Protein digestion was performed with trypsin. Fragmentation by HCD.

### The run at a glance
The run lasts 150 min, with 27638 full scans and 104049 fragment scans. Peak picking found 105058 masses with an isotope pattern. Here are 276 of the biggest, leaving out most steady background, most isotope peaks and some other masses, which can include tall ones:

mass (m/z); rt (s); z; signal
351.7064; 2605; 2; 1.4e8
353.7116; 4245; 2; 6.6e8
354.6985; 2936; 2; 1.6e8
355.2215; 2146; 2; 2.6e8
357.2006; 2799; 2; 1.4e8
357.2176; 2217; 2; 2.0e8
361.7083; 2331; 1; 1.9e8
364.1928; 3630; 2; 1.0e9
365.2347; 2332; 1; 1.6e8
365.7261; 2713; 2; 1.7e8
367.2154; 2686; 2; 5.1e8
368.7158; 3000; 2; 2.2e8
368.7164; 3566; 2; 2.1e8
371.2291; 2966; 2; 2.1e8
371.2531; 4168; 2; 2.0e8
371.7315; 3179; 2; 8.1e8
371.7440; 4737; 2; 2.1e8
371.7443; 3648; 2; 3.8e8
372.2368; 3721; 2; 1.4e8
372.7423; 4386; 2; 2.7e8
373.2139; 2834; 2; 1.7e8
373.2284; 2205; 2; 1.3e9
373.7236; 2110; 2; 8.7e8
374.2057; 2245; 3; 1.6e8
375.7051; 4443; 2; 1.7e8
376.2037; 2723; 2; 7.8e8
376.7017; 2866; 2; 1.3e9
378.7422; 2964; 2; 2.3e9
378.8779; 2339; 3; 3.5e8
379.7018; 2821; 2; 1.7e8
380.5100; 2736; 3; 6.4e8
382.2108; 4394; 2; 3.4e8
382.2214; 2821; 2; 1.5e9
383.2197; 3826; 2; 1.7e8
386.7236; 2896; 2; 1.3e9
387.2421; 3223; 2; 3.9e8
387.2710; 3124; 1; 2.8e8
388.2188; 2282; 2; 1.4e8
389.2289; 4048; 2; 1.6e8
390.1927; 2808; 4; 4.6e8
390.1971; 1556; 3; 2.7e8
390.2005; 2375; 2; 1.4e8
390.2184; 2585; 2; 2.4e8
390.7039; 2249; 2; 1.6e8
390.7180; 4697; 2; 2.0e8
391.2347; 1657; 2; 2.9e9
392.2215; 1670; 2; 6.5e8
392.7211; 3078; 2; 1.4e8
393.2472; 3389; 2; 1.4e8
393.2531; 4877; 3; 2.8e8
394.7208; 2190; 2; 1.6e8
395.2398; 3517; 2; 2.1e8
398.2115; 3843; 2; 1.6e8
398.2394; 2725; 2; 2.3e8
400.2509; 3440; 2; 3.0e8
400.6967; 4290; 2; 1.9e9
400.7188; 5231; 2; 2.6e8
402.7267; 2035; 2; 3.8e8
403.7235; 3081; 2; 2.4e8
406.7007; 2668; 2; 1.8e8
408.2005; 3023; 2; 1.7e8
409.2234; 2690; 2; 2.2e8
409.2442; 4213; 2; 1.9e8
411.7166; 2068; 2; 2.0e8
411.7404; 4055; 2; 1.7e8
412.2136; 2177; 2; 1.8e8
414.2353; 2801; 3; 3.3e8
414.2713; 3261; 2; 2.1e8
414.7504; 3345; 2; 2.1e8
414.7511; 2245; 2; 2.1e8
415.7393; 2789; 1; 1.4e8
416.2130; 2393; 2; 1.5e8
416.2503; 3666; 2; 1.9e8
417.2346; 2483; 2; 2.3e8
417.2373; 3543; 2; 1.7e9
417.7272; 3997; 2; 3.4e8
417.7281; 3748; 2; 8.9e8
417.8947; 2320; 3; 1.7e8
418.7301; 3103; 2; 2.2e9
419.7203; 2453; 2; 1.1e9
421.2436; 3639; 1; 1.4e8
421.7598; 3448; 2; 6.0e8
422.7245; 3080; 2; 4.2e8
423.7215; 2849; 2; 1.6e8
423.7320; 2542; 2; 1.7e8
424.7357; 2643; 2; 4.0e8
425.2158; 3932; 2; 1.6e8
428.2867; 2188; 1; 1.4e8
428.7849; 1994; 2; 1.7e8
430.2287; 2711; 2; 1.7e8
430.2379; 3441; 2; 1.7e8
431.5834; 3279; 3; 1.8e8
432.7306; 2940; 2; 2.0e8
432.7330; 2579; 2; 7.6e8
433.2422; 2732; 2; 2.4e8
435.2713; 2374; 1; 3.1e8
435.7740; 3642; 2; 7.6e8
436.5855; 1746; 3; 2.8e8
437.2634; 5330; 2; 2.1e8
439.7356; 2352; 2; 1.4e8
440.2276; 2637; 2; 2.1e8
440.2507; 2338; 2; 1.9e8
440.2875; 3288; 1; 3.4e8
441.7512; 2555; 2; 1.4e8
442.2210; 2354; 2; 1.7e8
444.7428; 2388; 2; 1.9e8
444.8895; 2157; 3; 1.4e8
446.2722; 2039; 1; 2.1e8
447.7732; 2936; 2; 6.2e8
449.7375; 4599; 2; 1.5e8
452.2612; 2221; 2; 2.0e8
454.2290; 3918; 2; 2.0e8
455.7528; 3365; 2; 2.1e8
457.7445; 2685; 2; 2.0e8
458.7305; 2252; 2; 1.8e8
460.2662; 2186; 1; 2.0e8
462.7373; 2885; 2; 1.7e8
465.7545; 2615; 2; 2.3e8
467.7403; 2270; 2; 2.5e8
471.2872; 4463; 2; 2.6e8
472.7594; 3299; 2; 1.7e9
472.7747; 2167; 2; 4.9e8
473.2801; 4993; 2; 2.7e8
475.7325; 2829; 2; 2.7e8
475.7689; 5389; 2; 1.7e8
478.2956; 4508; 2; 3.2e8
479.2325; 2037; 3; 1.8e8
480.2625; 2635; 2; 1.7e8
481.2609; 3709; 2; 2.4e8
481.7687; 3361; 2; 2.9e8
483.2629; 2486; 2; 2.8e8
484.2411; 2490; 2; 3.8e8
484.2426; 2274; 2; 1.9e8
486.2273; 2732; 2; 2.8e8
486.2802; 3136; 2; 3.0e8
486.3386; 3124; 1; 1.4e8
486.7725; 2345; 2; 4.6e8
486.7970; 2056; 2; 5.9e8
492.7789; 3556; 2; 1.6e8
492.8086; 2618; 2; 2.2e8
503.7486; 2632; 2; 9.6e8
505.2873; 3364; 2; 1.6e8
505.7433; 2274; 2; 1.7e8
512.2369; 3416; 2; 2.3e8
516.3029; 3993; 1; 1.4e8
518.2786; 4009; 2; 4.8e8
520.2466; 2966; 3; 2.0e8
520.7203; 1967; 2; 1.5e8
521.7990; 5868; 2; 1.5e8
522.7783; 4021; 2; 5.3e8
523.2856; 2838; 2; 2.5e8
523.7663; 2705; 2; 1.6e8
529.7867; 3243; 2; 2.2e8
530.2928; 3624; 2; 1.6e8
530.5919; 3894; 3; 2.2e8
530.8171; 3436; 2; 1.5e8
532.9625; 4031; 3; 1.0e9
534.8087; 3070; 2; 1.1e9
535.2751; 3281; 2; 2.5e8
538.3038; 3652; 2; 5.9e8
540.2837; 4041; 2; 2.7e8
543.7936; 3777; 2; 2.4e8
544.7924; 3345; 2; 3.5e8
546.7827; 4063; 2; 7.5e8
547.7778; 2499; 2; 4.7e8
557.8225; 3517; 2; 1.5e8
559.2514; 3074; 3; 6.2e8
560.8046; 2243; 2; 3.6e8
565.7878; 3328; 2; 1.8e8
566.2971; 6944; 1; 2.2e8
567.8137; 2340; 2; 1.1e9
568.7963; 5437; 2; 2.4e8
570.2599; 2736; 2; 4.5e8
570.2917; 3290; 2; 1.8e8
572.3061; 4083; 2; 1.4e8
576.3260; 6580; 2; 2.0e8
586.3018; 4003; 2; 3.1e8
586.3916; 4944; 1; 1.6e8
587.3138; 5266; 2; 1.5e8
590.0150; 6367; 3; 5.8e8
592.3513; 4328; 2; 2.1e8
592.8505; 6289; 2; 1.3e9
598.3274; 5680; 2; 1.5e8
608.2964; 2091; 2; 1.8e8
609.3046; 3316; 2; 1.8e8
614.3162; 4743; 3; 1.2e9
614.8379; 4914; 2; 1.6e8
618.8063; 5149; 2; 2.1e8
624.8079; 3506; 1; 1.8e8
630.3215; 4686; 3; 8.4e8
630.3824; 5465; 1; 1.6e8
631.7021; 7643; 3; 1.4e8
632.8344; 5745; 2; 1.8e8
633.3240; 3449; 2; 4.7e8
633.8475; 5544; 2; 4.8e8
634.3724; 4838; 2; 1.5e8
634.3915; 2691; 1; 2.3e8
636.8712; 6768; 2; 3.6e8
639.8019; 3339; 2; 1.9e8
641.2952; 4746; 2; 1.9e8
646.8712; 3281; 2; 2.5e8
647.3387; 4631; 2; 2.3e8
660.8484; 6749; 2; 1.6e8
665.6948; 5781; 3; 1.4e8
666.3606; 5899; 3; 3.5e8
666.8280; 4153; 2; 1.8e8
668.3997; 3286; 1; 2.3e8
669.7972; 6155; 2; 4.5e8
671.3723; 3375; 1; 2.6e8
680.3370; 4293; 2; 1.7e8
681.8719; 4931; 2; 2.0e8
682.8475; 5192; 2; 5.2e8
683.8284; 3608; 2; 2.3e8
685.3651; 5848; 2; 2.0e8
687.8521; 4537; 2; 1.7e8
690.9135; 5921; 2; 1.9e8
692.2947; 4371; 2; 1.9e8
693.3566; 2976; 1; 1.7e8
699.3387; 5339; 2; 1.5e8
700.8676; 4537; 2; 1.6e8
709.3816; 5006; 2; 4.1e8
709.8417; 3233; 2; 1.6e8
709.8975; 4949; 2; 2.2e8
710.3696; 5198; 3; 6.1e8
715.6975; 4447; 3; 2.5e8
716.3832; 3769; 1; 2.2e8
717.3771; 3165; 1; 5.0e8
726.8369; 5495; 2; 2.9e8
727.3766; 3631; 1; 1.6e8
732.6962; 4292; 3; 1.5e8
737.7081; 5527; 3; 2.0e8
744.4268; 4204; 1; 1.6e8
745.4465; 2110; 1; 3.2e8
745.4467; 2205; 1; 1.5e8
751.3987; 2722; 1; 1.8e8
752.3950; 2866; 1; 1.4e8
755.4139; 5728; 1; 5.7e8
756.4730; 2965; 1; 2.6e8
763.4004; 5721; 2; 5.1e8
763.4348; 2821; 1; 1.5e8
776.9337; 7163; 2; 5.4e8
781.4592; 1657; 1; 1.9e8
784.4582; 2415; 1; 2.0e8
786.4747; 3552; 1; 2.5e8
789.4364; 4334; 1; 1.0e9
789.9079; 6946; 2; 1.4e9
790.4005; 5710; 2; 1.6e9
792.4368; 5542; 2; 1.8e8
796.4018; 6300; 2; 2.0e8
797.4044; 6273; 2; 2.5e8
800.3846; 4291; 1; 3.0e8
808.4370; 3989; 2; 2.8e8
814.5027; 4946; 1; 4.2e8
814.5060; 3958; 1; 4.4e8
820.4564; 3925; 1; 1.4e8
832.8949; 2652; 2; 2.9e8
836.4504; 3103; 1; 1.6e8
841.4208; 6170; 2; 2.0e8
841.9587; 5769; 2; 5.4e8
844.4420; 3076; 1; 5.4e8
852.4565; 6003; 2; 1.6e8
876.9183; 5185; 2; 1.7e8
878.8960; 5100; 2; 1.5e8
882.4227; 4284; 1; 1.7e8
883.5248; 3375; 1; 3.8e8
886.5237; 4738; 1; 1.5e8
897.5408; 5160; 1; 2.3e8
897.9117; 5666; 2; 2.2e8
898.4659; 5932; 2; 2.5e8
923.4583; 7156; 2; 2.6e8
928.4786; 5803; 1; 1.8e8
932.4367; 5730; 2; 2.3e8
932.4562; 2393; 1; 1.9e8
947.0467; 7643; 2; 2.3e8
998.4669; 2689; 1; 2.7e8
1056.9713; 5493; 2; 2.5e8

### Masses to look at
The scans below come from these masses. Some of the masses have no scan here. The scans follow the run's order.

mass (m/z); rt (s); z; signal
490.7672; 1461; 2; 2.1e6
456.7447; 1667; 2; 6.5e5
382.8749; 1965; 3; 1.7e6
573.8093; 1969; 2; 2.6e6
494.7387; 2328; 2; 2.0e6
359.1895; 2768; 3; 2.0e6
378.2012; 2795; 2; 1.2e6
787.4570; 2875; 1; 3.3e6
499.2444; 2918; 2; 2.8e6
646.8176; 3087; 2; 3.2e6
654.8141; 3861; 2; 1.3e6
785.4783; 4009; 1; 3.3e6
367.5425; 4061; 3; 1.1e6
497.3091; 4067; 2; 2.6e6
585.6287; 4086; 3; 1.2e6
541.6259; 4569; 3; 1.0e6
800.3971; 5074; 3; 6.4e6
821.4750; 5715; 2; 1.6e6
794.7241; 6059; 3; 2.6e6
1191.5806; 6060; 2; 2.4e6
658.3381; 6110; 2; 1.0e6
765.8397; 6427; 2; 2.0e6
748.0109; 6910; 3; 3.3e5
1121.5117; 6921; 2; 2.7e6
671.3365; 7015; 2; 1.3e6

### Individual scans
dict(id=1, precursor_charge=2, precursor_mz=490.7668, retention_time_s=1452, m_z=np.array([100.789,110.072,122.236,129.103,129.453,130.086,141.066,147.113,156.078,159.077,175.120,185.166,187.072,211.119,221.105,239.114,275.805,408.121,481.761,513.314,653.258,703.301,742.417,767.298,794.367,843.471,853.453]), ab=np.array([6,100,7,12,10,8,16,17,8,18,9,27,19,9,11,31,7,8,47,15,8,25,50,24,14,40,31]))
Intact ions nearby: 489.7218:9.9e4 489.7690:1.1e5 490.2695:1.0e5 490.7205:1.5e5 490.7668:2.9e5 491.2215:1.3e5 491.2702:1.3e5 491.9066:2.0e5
Match: HTGATPIAGR [probable]
Peak annotations: 110.072 = Imm-H; 742.417 = y8; 481.761 = parent-H2O 2+; 843.471 = y9; 239.114 = b2; 159.077 = internal TG; 141.066 = internal TG-H2O; 513.314 = y5; 221.105 = b2-H2O; 175.120 = y1; 211.119 = a2

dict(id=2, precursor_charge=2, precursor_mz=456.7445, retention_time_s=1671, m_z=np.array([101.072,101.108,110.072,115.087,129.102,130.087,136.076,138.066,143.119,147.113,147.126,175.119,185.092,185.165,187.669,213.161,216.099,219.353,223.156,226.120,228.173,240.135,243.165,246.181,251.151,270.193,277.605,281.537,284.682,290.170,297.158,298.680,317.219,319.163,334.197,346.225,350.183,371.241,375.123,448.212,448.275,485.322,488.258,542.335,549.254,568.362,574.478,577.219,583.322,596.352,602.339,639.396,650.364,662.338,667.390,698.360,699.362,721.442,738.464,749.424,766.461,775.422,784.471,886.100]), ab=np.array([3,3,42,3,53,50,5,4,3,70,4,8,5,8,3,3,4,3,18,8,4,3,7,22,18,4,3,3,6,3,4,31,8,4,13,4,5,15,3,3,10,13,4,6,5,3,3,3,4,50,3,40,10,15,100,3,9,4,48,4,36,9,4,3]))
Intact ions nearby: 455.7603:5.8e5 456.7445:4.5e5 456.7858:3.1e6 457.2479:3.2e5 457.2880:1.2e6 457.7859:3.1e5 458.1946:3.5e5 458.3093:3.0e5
Match: HLLTEGDK [secure]
Peak annotations: 147.113 = y1; 129.102 = y1-H2O; 130.087 = y1-NH3; 110.072 = Imm-H; 223.156 = a2; 251.151 = b2; 662.338 = y6; 775.422 = y7; 549.254 = y5; 346.225 = b3-H2O; 319.163 = y3; 101.108 = Imm-K

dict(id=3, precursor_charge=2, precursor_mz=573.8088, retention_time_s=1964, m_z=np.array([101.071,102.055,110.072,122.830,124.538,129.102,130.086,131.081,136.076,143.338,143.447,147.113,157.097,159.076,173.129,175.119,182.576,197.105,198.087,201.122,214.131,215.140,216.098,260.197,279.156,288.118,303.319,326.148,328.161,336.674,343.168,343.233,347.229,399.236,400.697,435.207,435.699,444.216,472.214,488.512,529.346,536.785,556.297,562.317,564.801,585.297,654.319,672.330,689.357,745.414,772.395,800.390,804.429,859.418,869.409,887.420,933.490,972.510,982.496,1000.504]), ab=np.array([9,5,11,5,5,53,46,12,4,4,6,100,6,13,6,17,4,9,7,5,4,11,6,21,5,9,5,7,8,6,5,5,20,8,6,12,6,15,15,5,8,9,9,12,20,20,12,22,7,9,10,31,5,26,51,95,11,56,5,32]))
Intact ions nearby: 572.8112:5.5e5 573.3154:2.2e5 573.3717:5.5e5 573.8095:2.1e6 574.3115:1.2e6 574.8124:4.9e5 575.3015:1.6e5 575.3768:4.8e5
Match: GREEISQSIK [secure]
Peak annotations: 147.113 = y1; 887.420 = b8; 972.510 = a9; 129.102 = y1-H2O; 869.409 = b8-H2O; 130.086 = y1-NH3; 1000.504 = b9; 800.390 = b7; 672.330 = b6; 260.197 = y2; 347.229 = y3; 564.801 = parent-H2O 2+; 585.297 = b5; 472.214 = b4; 444.216 = b8 2+; 435.207 = b8-H2O 2+; 562.317 = y5; 654.319 = b6-H2O; 933.490 = y8; 772.395 = a7; 101.071 = Imm-Q; 197.105 = b2-NH3; 536.785 = y9-NH3 2+; 326.148 = b3-NH3; 198.087 = internal SQ-H2O; 216.098 = internal SQ; 336.674 = b6 2+; 400.697 = b7 2+; 435.699 = b8-NH3 2+; 173.129 = internal IS-CO; 102.055 = Imm-E; 982.496 = b9-H2O; 201.122 = internal IS; 343.168 = b3; 214.131 = b2

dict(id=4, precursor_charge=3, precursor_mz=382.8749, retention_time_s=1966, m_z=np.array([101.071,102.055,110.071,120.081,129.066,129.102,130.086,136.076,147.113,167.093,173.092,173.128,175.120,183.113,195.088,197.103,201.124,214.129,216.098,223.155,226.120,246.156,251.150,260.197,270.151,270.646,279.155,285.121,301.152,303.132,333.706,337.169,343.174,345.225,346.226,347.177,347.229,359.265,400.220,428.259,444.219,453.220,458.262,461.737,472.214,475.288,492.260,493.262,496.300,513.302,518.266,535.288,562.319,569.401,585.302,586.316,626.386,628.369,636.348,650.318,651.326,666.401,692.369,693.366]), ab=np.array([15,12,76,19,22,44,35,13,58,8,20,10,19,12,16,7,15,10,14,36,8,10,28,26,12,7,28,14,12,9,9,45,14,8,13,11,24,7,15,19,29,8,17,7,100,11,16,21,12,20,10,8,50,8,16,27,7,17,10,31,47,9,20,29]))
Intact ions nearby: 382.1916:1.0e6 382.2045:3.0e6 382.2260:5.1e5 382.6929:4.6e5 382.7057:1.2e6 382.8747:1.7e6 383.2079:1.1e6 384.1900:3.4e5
The same neutral mass as scan 3, in a different charge state and at about the same time. Recurring here: scan 3's b3, b4, b5, b8 2+, y1, y2, y3 and y5.
Match: GREEISQSIK [secure]
Peak annotations: 472.214 = b4; 147.113 = y1; 562.319 = y5; 129.102 = y1-H2O; 130.086 = y1-NH3; 444.219 = b8 2+; 260.197 = y2; 347.229 = y3; 458.262 = y4-NH3; 585.302 = b5; 101.071 = Imm-Q; 285.121 = internal SQS-H2O; 343.174 = b3; 102.055 = Imm-E; 475.288 = y4; 214.129 = b2; 303.132 = internal SQS; 197.103 = b2-NH3

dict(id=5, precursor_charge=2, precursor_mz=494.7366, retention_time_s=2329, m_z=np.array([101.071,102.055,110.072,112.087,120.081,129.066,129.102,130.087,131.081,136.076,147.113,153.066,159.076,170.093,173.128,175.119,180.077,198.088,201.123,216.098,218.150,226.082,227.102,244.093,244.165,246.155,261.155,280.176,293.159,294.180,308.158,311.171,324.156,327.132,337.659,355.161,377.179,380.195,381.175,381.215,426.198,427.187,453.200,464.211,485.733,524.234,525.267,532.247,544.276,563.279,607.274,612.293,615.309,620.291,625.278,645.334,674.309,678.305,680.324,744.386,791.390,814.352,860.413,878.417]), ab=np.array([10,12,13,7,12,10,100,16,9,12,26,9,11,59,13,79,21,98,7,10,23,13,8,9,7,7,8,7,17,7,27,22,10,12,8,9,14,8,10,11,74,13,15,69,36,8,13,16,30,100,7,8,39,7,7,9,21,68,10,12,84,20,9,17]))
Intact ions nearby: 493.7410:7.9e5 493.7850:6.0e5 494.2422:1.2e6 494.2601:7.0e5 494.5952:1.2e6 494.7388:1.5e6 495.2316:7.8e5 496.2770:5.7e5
Match: QS[Dehydrated]LDVSSDR [probable]
Peak annotations: 563.279 = y5; 198.088 = b2; 791.390 = y7; 175.119 = y1; 426.198 = b4; 464.211 = y4; 678.305 = y6; 170.093 = a2; 485.733 = parent-H2O 2+; 311.171 = b3; 180.077 = b2-H2O; 814.352 = b8; 293.159 = b3-H2O; 377.179 = y3; 525.267 = b5; 101.071 = a1; 860.413 = y8; 612.293 = b6; 112.087 = Imm-R-NH3

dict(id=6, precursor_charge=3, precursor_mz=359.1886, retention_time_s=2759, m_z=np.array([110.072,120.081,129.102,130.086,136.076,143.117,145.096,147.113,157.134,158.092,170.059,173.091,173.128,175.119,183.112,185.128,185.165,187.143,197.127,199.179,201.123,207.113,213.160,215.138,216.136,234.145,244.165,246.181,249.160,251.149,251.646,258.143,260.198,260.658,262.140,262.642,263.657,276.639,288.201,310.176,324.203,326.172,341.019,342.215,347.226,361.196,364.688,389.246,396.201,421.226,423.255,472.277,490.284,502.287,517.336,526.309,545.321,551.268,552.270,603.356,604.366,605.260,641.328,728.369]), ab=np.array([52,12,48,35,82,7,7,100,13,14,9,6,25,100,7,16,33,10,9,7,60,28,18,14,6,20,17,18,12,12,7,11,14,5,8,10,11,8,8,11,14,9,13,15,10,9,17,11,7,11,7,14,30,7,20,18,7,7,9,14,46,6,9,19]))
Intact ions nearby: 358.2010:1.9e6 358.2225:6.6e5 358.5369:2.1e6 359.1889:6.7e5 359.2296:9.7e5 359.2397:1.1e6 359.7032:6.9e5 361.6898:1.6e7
Match: AYLSDHTLR [secure]
Peak annotations: 175.119 = y1; 136.076 = Imm-Y; 110.072 = Imm-H; 207.113 = a2; 728.369 = y6; 526.309 = y4; 364.688 = y6 2+; 158.092 = y1-NH3; 263.657 = y4 2+; 421.226 = y7 2+; 389.246 = y3; 641.328 = y5; 288.201 = y2

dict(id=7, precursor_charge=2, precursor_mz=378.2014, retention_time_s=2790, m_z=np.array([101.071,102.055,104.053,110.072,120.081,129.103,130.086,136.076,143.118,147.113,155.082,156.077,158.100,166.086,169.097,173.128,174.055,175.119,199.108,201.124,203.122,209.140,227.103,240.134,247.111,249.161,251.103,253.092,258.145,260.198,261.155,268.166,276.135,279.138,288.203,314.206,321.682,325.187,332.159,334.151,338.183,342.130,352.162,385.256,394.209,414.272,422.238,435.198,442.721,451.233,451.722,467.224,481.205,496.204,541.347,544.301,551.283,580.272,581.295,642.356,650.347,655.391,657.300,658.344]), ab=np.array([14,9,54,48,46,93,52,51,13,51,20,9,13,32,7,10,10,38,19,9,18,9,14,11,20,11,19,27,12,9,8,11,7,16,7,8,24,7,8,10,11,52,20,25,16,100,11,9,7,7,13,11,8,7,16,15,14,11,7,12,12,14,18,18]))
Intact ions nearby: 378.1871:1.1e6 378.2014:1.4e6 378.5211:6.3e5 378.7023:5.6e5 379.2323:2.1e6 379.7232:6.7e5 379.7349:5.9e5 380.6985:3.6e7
Match: PEDPGLK [probable]
Peak annotations: 414.272 = y4; 129.103 = y1-H2O; 130.086 = y1-NH3; 342.130 = b3; 147.113 = y1; 199.108 = a2; 658.344 = y6; 227.103 = b2; 268.166 = internal PGL; 260.198 = y2; 102.055 = Imm-E; 496.204 = b5

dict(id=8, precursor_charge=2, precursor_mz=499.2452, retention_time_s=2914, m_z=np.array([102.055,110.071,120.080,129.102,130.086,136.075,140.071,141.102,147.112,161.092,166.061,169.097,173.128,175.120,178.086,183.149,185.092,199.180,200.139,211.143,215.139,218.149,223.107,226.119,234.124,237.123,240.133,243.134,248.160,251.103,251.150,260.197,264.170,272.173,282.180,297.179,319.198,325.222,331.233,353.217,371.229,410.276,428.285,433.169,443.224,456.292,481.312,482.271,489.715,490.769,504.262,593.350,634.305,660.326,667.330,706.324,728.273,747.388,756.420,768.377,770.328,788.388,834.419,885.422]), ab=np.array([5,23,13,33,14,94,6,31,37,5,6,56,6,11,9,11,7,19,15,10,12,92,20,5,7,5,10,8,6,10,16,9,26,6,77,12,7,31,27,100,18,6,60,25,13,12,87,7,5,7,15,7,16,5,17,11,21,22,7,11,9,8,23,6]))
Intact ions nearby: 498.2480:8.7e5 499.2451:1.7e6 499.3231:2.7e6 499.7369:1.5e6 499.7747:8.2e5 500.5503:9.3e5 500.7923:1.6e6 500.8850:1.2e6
Match: YSLEADATK [secure]
Peak annotations: 136.075 = Imm-Y; 147.112 = y1; 129.102 = y1-H2O; 834.419 = y8; 747.388 = y7; 223.107 = a2; 634.305 = y6; 130.086 = y1-NH3; 251.103 = b2; 319.198 = y3; 248.160 = y2; 102.055 = Imm-E

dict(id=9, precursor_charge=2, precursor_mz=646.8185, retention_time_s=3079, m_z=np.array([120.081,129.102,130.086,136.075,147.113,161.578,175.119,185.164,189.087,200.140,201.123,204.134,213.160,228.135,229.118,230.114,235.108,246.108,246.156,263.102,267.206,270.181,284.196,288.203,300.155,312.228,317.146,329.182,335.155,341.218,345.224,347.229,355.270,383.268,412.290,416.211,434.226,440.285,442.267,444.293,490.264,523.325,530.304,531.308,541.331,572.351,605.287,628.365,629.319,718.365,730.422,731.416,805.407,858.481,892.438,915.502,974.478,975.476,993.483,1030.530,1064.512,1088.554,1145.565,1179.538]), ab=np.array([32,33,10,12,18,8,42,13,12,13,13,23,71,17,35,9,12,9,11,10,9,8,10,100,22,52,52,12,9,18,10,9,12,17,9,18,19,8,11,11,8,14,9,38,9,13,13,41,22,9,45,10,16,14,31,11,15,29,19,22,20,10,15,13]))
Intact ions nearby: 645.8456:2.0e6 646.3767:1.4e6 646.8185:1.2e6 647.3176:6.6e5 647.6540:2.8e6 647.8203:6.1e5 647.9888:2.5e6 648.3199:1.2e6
Match: IDATSSLDSNAAK [secure]
Peak annotations: 229.118 = b2; 129.102 = y1-H2O; 892.438 = y9; 975.476 = y10-H2O; 300.155 = b3; 1064.512 = y11; 993.483 = y10; 147.113 = y1; 805.407 = y8; 200.140 = y2-H2O; 605.287 = y6; 1179.538 = y12; 201.123 = a2; 130.086 = y1-NH3; 718.365 = y7; 490.264 = y5

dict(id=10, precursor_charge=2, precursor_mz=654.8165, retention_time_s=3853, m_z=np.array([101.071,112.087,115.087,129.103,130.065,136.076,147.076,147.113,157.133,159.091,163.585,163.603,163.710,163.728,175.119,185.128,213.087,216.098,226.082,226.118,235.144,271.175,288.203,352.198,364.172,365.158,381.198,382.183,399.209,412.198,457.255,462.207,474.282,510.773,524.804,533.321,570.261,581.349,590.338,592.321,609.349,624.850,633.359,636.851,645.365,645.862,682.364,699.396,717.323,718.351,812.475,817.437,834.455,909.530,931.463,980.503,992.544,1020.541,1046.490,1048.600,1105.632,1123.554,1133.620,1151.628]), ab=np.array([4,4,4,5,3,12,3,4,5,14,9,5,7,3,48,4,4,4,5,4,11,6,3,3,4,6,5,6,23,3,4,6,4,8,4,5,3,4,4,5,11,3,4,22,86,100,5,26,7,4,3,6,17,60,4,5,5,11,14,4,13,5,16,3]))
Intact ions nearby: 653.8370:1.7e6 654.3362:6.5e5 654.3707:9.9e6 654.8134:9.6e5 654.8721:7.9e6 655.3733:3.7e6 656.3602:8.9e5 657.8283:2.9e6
Match: YVDTLFEHER [probable]
Peak annotations: 175.119 = y1; 1046.490 = y8; 136.076 = Imm-Y; 235.144 = a2; 112.087 = Imm-R-NH3; 931.463 = y7; 570.261 = y4

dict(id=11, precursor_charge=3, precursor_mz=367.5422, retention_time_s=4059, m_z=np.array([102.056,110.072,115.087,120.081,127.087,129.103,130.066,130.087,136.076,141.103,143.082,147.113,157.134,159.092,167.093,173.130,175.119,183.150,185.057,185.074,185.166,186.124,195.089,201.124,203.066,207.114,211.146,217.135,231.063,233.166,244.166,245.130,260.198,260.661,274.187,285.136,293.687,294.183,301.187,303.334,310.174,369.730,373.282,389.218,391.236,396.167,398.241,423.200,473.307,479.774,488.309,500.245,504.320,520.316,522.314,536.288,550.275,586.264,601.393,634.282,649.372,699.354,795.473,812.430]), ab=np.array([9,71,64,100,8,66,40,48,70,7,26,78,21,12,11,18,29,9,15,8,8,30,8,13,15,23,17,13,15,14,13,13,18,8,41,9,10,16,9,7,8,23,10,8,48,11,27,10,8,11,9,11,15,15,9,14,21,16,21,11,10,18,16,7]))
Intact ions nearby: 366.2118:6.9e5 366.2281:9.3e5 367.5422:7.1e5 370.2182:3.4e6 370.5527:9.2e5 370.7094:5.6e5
Match: AAYGHLDLLK [secure]
Peak annotations: 147.113 = y1; 110.072 = Imm-H; 136.076 = Imm-Y; 129.103 = y1-H2O; 115.087 = a2; 130.087 = y1-NH3; 398.241 = y7 2+; 143.082 = b2; 369.730 = y6 2+; 601.393 = y5; 260.198 = y2; 795.473 = y7; 479.774 = y8 2+; 373.282 = y3; 423.200 = internal GHLD; 488.309 = y4

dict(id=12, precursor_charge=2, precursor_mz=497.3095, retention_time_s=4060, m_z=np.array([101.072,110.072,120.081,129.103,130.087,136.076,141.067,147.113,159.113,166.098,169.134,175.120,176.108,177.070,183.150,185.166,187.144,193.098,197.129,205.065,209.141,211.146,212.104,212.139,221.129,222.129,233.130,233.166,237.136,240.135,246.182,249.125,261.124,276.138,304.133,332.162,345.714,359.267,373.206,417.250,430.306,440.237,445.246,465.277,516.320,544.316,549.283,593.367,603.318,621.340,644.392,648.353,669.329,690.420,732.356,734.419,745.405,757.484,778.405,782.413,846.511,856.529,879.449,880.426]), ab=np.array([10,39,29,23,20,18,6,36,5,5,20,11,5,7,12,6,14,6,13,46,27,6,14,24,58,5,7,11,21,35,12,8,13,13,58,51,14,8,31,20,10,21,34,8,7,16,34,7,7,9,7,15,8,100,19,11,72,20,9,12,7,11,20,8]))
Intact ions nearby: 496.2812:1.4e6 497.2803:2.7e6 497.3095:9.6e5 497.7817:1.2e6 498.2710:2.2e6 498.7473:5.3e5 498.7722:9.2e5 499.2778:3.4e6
Match: HVLVGDLIK [favoured]
Peak annotations: 110.072 = Imm-H; 147.113 = y1; 209.141 = a2; 129.103 = y1-H2O; 237.136 = b2; 757.484 = y7; 130.087 = y1-NH3; 734.419 = b7; 621.340 = b6; 644.392 = y6

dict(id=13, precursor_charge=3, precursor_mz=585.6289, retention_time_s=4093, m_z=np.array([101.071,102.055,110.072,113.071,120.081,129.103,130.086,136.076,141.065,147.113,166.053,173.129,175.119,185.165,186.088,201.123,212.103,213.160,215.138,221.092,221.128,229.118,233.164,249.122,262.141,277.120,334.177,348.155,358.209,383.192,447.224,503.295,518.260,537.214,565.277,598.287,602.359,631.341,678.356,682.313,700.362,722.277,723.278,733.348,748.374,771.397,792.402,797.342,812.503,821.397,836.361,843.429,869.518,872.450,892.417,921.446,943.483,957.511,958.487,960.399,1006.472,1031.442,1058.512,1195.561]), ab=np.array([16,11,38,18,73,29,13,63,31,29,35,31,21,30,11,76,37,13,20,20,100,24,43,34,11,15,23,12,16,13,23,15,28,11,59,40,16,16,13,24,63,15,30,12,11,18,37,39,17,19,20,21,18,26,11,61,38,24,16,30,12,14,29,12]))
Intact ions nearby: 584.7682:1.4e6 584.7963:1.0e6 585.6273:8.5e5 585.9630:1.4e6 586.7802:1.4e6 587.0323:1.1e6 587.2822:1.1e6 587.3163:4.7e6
Match: IFEAVHGSAPDIAGQDK [secure]
Peak annotations: 120.081 = Imm-F; 233.164 = a2; 598.287 = y12 2+; 110.072 = Imm-H; 129.103 = y1-H2O; 147.113 = y1; 1058.512 = y11; 518.260 = y5; 447.224 = y4; 843.429 = y8; 821.397 = y16 2+; 101.071 = Imm-Q; 631.341 = y6; 130.086 = y1-NH3; 348.155 = internal FEA; 1195.561 = y12; 102.055 = Imm-E; 262.141 = y2

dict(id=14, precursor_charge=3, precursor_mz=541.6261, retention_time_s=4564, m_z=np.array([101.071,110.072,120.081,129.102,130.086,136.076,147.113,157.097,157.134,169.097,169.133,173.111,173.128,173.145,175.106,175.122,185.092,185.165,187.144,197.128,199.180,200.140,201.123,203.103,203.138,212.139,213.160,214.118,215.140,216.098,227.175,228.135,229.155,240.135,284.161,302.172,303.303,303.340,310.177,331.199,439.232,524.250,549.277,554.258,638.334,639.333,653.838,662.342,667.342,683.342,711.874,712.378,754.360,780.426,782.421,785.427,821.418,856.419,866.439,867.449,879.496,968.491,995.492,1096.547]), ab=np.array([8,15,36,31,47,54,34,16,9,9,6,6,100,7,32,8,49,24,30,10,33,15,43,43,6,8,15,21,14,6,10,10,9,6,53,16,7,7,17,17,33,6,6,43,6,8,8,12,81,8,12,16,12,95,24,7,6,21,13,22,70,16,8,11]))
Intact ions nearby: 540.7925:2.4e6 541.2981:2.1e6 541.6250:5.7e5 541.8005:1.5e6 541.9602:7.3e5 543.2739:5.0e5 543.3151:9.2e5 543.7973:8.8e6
Match: SLVNLTEDKDVVYK [favoured]
Peak annotations: 173.128 = a2; 136.076 = Imm-Y; 130.086 = y1-NH3; 201.123 = b2; 147.113 = y1; 129.102 = y1-H2O; 310.177 = y2; 712.378 = y12 2+ isotope; 711.874 = y12 2+; 662.342 = y11 2+; 1096.547 = y9; 653.838 = y11-NH3 2+; 995.492 = y8; 549.277 = b10-H2O 2+

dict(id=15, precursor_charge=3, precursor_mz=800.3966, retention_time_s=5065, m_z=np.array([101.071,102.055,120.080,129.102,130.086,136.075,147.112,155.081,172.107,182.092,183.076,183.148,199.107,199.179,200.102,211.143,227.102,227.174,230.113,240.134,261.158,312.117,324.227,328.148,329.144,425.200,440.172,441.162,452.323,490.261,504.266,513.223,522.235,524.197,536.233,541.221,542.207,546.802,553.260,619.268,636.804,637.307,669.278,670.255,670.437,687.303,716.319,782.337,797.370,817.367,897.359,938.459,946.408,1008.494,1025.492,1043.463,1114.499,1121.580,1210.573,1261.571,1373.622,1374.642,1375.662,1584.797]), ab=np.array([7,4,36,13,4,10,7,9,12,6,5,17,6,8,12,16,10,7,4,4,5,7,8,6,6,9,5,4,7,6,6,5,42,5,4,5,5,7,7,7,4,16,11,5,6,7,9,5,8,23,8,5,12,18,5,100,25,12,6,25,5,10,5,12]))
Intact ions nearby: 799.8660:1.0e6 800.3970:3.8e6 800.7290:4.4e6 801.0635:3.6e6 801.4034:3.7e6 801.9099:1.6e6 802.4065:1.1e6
Match: QAEETQKPIIFAPETYQYDK [secure]
Peak annotations: 1043.463 = y8; 522.235 = y8 2+; 120.080 = Imm-F; 1261.571 = y10; 1114.499 = y9; 817.367 = y6; 1008.494 = b9-NH3; 183.148 = internal PI-CO; 211.143 = internal PI; 129.102 = y1-H2O; 1584.797 = y13; 946.408 = y7; 1121.580 = b10-NH3; 172.107 = a2; 200.102 = b2; 669.278 = b6-H2O; 136.075 = Imm-Y; 1374.642 = y11; 227.102 = internal PE; 716.319 = y5; 425.200 = y3; 797.370 = b7-H2O; 324.227 = internal PII; 199.179 = internal II-CO; 619.268 = internal PETYQ; 553.260 = y4; 147.112 = y1; 312.117 = b3-NH3; 101.071 = a1; 452.323 = internal KPII; 227.174 = internal II; 328.148 = internal PET; 199.107 = internal PE-CO; 182.092 = b2-H2O; 329.144 = b3; 504.266 = b9-H2O 2+; 440.172 = b4-H2O; 542.207 = b5-NH3; 541.221 = b5-H2O; 513.223 = y8-H2O 2+; 183.076 = b2-NH3; 261.158 = internal IF; 782.337 = internal PETYQY; 130.086 = y1-NH3; 230.113 = internal TQ; 102.055 = Imm-E; 441.162 = b4-NH3; 536.233 = y4-NH3

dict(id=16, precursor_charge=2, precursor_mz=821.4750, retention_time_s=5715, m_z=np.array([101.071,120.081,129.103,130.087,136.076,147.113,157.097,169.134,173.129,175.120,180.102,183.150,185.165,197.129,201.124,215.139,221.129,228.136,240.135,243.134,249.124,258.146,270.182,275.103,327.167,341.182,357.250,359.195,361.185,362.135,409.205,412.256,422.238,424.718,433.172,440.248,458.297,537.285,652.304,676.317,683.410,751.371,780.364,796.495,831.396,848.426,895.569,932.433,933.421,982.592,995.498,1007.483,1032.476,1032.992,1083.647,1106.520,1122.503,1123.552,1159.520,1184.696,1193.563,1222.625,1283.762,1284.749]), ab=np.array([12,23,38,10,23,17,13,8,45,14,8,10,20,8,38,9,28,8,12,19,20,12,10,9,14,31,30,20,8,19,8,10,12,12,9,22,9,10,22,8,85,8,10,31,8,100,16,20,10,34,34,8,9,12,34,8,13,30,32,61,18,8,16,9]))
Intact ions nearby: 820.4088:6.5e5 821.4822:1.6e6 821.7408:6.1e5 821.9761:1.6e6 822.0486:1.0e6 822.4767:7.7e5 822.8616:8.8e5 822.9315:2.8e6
Match: SLGTVTTSVLPQTPLK [secure]
Peak annotations: 683.410 = y6; 1184.696 = y11; 173.129 = a2; 201.124 = b2; 129.103 = y1-H2O; 1083.647 = y10; 982.592 = y9; 341.182 = b4-H2O; 796.495 = y7; 357.250 = y3; 440.248 = b5-H2O; 359.195 = b4; 147.113 = y1; 1283.762 = y12; 895.569 = y8; 327.167 = internal PQT; 101.071 = Imm-Q; 240.135 = b3-H2O; 258.146 = b3; 130.087 = y1-NH3; 458.297 = y4

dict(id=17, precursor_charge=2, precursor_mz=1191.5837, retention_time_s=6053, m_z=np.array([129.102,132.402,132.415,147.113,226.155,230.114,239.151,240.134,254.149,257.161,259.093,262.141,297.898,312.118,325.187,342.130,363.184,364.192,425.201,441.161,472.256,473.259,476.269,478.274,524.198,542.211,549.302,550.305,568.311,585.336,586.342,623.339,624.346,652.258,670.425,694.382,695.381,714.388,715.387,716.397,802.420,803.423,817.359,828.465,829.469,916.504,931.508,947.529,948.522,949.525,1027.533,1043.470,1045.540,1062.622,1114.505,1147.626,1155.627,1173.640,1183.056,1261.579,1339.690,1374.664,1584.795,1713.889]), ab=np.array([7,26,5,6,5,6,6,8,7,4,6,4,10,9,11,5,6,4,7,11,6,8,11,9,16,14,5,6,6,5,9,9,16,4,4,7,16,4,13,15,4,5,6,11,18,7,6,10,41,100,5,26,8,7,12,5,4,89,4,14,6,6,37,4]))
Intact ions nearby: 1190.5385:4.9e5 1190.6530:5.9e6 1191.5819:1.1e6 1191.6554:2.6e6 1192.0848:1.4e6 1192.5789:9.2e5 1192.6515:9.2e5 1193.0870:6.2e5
Compared with scan 15, this peptide measures about 17.02 Da lighter. Shared peaks include that scan's y1, y3, y8, y9, y10, y11 and y13.
Match: [Gln->pyro-Glu]-QAEETQKPIIFAPETYQYDK [secure]
Peak annotations: 1584.795 = y13; 1043.470 = y8; 524.198 = b5-H2O; 1261.579 = y10; 542.211 = b5; 1114.505 = y9; 441.161 = b4; 312.118 = b3; 425.201 = y3; 129.102 = y1-H2O; 1374.664 = y11; 1339.690 = b12; 147.113 = y1; 1183.056 = parent-NH3 2+; 652.258 = b6-H2O; 262.141 = y2

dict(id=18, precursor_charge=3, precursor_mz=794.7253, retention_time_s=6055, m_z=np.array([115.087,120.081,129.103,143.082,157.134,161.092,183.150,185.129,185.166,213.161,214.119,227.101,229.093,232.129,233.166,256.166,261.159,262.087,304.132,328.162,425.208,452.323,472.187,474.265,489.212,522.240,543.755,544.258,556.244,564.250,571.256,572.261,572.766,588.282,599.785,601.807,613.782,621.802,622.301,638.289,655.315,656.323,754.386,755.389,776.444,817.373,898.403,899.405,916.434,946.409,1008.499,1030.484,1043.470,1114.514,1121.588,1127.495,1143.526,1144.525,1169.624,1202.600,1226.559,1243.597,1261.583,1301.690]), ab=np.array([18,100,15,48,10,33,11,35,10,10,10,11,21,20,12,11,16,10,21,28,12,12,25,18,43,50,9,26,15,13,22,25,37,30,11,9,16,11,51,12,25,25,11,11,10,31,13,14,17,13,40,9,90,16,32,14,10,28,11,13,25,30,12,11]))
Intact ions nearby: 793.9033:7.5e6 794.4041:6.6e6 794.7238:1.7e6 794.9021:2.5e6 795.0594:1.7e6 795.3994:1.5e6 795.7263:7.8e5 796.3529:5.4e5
The same neutral mass as scan 17, at another charge and at about the same time. The peaks in common include that scan's y3, y8, y9 and y10.
Match: [Gln->pyro-Glu]-QAEETQKPIIFAPETYQYDK [probable]
Peak annotations: 120.081 = Imm-F; 1043.470 = y8; 522.240 = y8 2+; 1008.499 = b9; 1121.588 = b10; 817.373 = y6; 1114.514 = y9; 556.244 = internal TYQY; 129.103 = y1-H2O; 946.409 = y7; 425.208 = y3; 1261.583 = y10; 452.323 = internal KPII

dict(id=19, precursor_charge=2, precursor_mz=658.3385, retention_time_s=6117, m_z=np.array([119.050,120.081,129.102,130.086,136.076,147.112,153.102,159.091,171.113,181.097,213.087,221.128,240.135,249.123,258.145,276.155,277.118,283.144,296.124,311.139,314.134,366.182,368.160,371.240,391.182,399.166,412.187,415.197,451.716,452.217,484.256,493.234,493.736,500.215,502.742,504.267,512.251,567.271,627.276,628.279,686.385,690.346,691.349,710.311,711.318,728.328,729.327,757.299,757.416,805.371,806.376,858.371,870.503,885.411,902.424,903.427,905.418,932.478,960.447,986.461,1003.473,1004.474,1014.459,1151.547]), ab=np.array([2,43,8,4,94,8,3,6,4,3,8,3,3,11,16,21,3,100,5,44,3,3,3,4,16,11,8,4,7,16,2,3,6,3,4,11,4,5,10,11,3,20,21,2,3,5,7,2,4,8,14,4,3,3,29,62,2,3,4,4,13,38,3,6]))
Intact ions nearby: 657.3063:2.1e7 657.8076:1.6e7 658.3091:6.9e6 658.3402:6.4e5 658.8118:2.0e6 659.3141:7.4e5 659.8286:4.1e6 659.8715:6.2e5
Match: DVC[Carbamidomethyl]ALASLDPVR [favoured]
Peak annotations: 757.416 = y7; 371.240 = y3; 870.503 = y8; 686.385 = y6

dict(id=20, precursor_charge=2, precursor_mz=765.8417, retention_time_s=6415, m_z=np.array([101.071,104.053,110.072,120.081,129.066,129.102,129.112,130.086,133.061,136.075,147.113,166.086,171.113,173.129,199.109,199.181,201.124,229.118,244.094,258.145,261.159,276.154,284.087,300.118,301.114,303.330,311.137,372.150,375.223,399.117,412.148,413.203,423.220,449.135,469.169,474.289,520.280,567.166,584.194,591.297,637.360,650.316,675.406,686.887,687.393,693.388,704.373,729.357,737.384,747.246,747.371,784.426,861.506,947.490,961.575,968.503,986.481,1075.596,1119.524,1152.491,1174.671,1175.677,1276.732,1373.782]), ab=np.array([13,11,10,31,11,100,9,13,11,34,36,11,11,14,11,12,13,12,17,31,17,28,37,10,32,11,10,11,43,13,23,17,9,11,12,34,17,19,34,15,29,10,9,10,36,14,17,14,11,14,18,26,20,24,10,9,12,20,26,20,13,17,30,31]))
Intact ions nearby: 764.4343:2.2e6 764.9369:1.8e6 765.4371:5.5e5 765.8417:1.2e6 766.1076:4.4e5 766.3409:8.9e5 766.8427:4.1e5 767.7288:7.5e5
Match: [Gln->pyro-Glu]-QGDQGDYFYVVEK [secure]
Peak annotations: 129.102 = y1-H2O; 375.223 = y3; 284.087 = b3; 147.113 = y1; 474.289 = y4; 584.194 = b6; 136.075 = Imm-Y; 301.114 = internal GDQ; 120.081 = Imm-F; 258.145 = y2-H2O; 637.360 = y5; 276.154 = y2; 1119.524 = y9; 784.426 = y6; 947.490 = y7; 412.148 = b4; 567.166 = b6-NH3; 747.246 = b7; 101.071 = Imm-Q; 130.086 = y1-NH3; 469.169 = b5

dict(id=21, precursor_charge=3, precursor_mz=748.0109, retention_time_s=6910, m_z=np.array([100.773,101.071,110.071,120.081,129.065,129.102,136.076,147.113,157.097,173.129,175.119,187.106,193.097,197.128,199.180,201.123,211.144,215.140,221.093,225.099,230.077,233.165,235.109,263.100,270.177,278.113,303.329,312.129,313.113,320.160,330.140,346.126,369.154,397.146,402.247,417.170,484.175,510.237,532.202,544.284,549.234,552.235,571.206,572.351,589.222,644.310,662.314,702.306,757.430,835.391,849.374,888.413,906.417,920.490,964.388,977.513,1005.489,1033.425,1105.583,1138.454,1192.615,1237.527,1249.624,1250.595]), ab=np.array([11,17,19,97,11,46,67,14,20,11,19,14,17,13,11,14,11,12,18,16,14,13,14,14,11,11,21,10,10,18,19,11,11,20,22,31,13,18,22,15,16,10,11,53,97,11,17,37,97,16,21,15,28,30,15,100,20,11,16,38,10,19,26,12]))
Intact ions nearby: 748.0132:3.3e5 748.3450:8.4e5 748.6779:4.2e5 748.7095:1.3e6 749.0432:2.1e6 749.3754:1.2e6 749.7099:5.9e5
Match: GVLGYTEDAVVSSDFLGDSHSS [secure]
Peak annotations: 120.081 = Imm-F; 589.222 = y6; 136.076 = Imm-Y; 129.102 = a2; 1138.454 = y11; 702.306 = y7; 417.170 = y4; 906.417 = b9; 532.202 = y5; 849.374 = y8; 397.146 = internal GDSH; 1005.489 = b10; 157.097 = b2; 110.071 = Imm-H; 330.140 = y3; 1237.527 = y12; 221.093 = internal GY; 193.097 = internal GY-CO; 225.099 = internal SH; 835.391 = b8; 888.413 = b9-H2O; 964.388 = y9; 187.106 = internal VS; 263.100 = internal DF; 235.109 = internal DF-CO; 346.126 = internal TED; 571.206 = y6-H2O; 1033.425 = y10-H2O; 270.177 = b3; 312.129 = y3-H2O

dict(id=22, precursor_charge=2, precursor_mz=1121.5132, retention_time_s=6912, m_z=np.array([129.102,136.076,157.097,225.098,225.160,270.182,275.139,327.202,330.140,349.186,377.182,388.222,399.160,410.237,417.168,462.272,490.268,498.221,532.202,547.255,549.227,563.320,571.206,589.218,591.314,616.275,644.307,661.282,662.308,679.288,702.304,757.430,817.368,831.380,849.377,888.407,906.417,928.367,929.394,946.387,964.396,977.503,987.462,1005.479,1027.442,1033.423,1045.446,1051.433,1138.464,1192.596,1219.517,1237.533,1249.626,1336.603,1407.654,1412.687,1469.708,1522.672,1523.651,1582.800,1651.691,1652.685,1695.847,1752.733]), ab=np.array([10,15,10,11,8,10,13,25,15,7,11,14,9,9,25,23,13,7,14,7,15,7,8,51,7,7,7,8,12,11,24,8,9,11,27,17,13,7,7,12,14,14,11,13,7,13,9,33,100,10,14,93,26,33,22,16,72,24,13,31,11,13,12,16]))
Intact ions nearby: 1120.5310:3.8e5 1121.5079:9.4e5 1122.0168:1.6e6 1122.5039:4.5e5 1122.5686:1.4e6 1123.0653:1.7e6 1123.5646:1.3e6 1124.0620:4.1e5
Same neutral mass as scan 21, in a different charge state and at about the same time. The peaks in common include that scan's y4, y5, y6, y7, y8, y9, y11 and y12.
Match: GVLGYTEDAVVSSDFLGDSHSS [secure]
Peak annotations: 1138.464 = y11; 1237.533 = y12; 589.218 = y6; 1051.433 = y10; 1336.603 = y13; 849.377 = y8; 327.202 = b4; 417.168 = y4; 702.304 = y7; 1522.672 = y15; 462.272 = a5; 1407.654 = y14; 888.407 = b9-H2O; 1752.733 = y17; 330.140 = y3; 136.076 = Imm-Y; 1219.517 = y12-H2O; 532.202 = y5; 964.396 = y9; 1033.423 = y10-H2O; 1005.479 = b10; 1652.685 = y16 isotope; 490.268 = b5; 906.417 = b9; 946.387 = y9-H2O; 987.462 = b10-H2O; 1651.691 = y16; 225.098 = internal SH; 270.182 = b3; 129.102 = a2; 157.097 = b2; 399.160 = y4-H2O; 817.368 = b8-H2O; 571.206 = y6-H2O; 563.320 = a6; 591.314 = b6

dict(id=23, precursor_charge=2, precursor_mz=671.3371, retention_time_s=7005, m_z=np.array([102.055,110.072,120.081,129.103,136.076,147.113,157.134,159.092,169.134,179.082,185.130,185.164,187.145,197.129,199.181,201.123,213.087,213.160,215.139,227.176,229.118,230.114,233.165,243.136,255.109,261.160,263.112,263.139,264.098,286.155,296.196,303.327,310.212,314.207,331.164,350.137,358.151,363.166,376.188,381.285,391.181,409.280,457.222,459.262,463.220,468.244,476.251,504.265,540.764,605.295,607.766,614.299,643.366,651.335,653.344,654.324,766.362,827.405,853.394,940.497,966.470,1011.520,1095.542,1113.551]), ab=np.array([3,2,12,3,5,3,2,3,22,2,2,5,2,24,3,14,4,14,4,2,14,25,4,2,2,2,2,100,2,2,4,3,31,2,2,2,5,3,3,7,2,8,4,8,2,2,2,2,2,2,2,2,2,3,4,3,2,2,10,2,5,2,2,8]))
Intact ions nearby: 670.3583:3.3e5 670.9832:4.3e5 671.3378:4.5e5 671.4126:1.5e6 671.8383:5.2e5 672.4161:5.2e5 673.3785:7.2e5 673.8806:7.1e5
Match: VEFLSDFLEDK [probable]
Peak annotations: 229.118 = b2; 201.123 = a2; 120.081 = Imm-F; 853.394 = y7; 1113.551 = y9; 966.470 = y8; 147.113 = y1; 376.188 = b3; 651.335 = y5; 102.055 = Imm-E; 129.103 = y1-H2O; 504.265 = y4; 766.362 = y6; 391.181 = y3; 1095.542 = y9-H2O

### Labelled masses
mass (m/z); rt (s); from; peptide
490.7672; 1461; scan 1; HTGATPIAGR
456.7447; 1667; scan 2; HLLTEGDK
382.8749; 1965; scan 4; GREEISQSIK
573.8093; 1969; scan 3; GREEISQSIK
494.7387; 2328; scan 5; QS[Dehydrated]LDVSSDR
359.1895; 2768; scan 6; AYLSDHTLR
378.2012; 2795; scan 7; PEDPGLK
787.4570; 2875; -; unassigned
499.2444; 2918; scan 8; YSLEADATK
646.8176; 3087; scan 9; IDATSSLDSNAAK
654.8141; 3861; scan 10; YVDTLFEHER
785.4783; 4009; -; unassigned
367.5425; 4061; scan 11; AAYGHLDLLK
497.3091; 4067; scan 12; HVLVGDLIK (uncertain)
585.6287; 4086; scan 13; IFEAVHGSAPDIAGQDK
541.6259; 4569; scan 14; SLVNLTEDKDVVYK (uncertain)
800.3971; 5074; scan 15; QAEETQKPIIFAPETYQYDK
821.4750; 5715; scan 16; SLGTVTTSVLPQTPLK
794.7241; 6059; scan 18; [Gln->pyro-Glu]-QAEETQKPIIFAPETYQYDK
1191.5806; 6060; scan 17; [Gln->pyro-Glu]-QAEETQKPIIFAPETYQYDK
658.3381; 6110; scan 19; DVC[Carbamidomethyl]ALASLDPVR (uncertain)
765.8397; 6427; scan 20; [Gln->pyro-Glu]-QGDQGDYFYVVEK
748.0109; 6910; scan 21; GVLGYTEDAVVSSDFLGDSHSS
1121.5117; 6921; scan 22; GVLGYTEDAVVSSDFLGDSHSS
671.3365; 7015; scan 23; VEFLSDFLEDK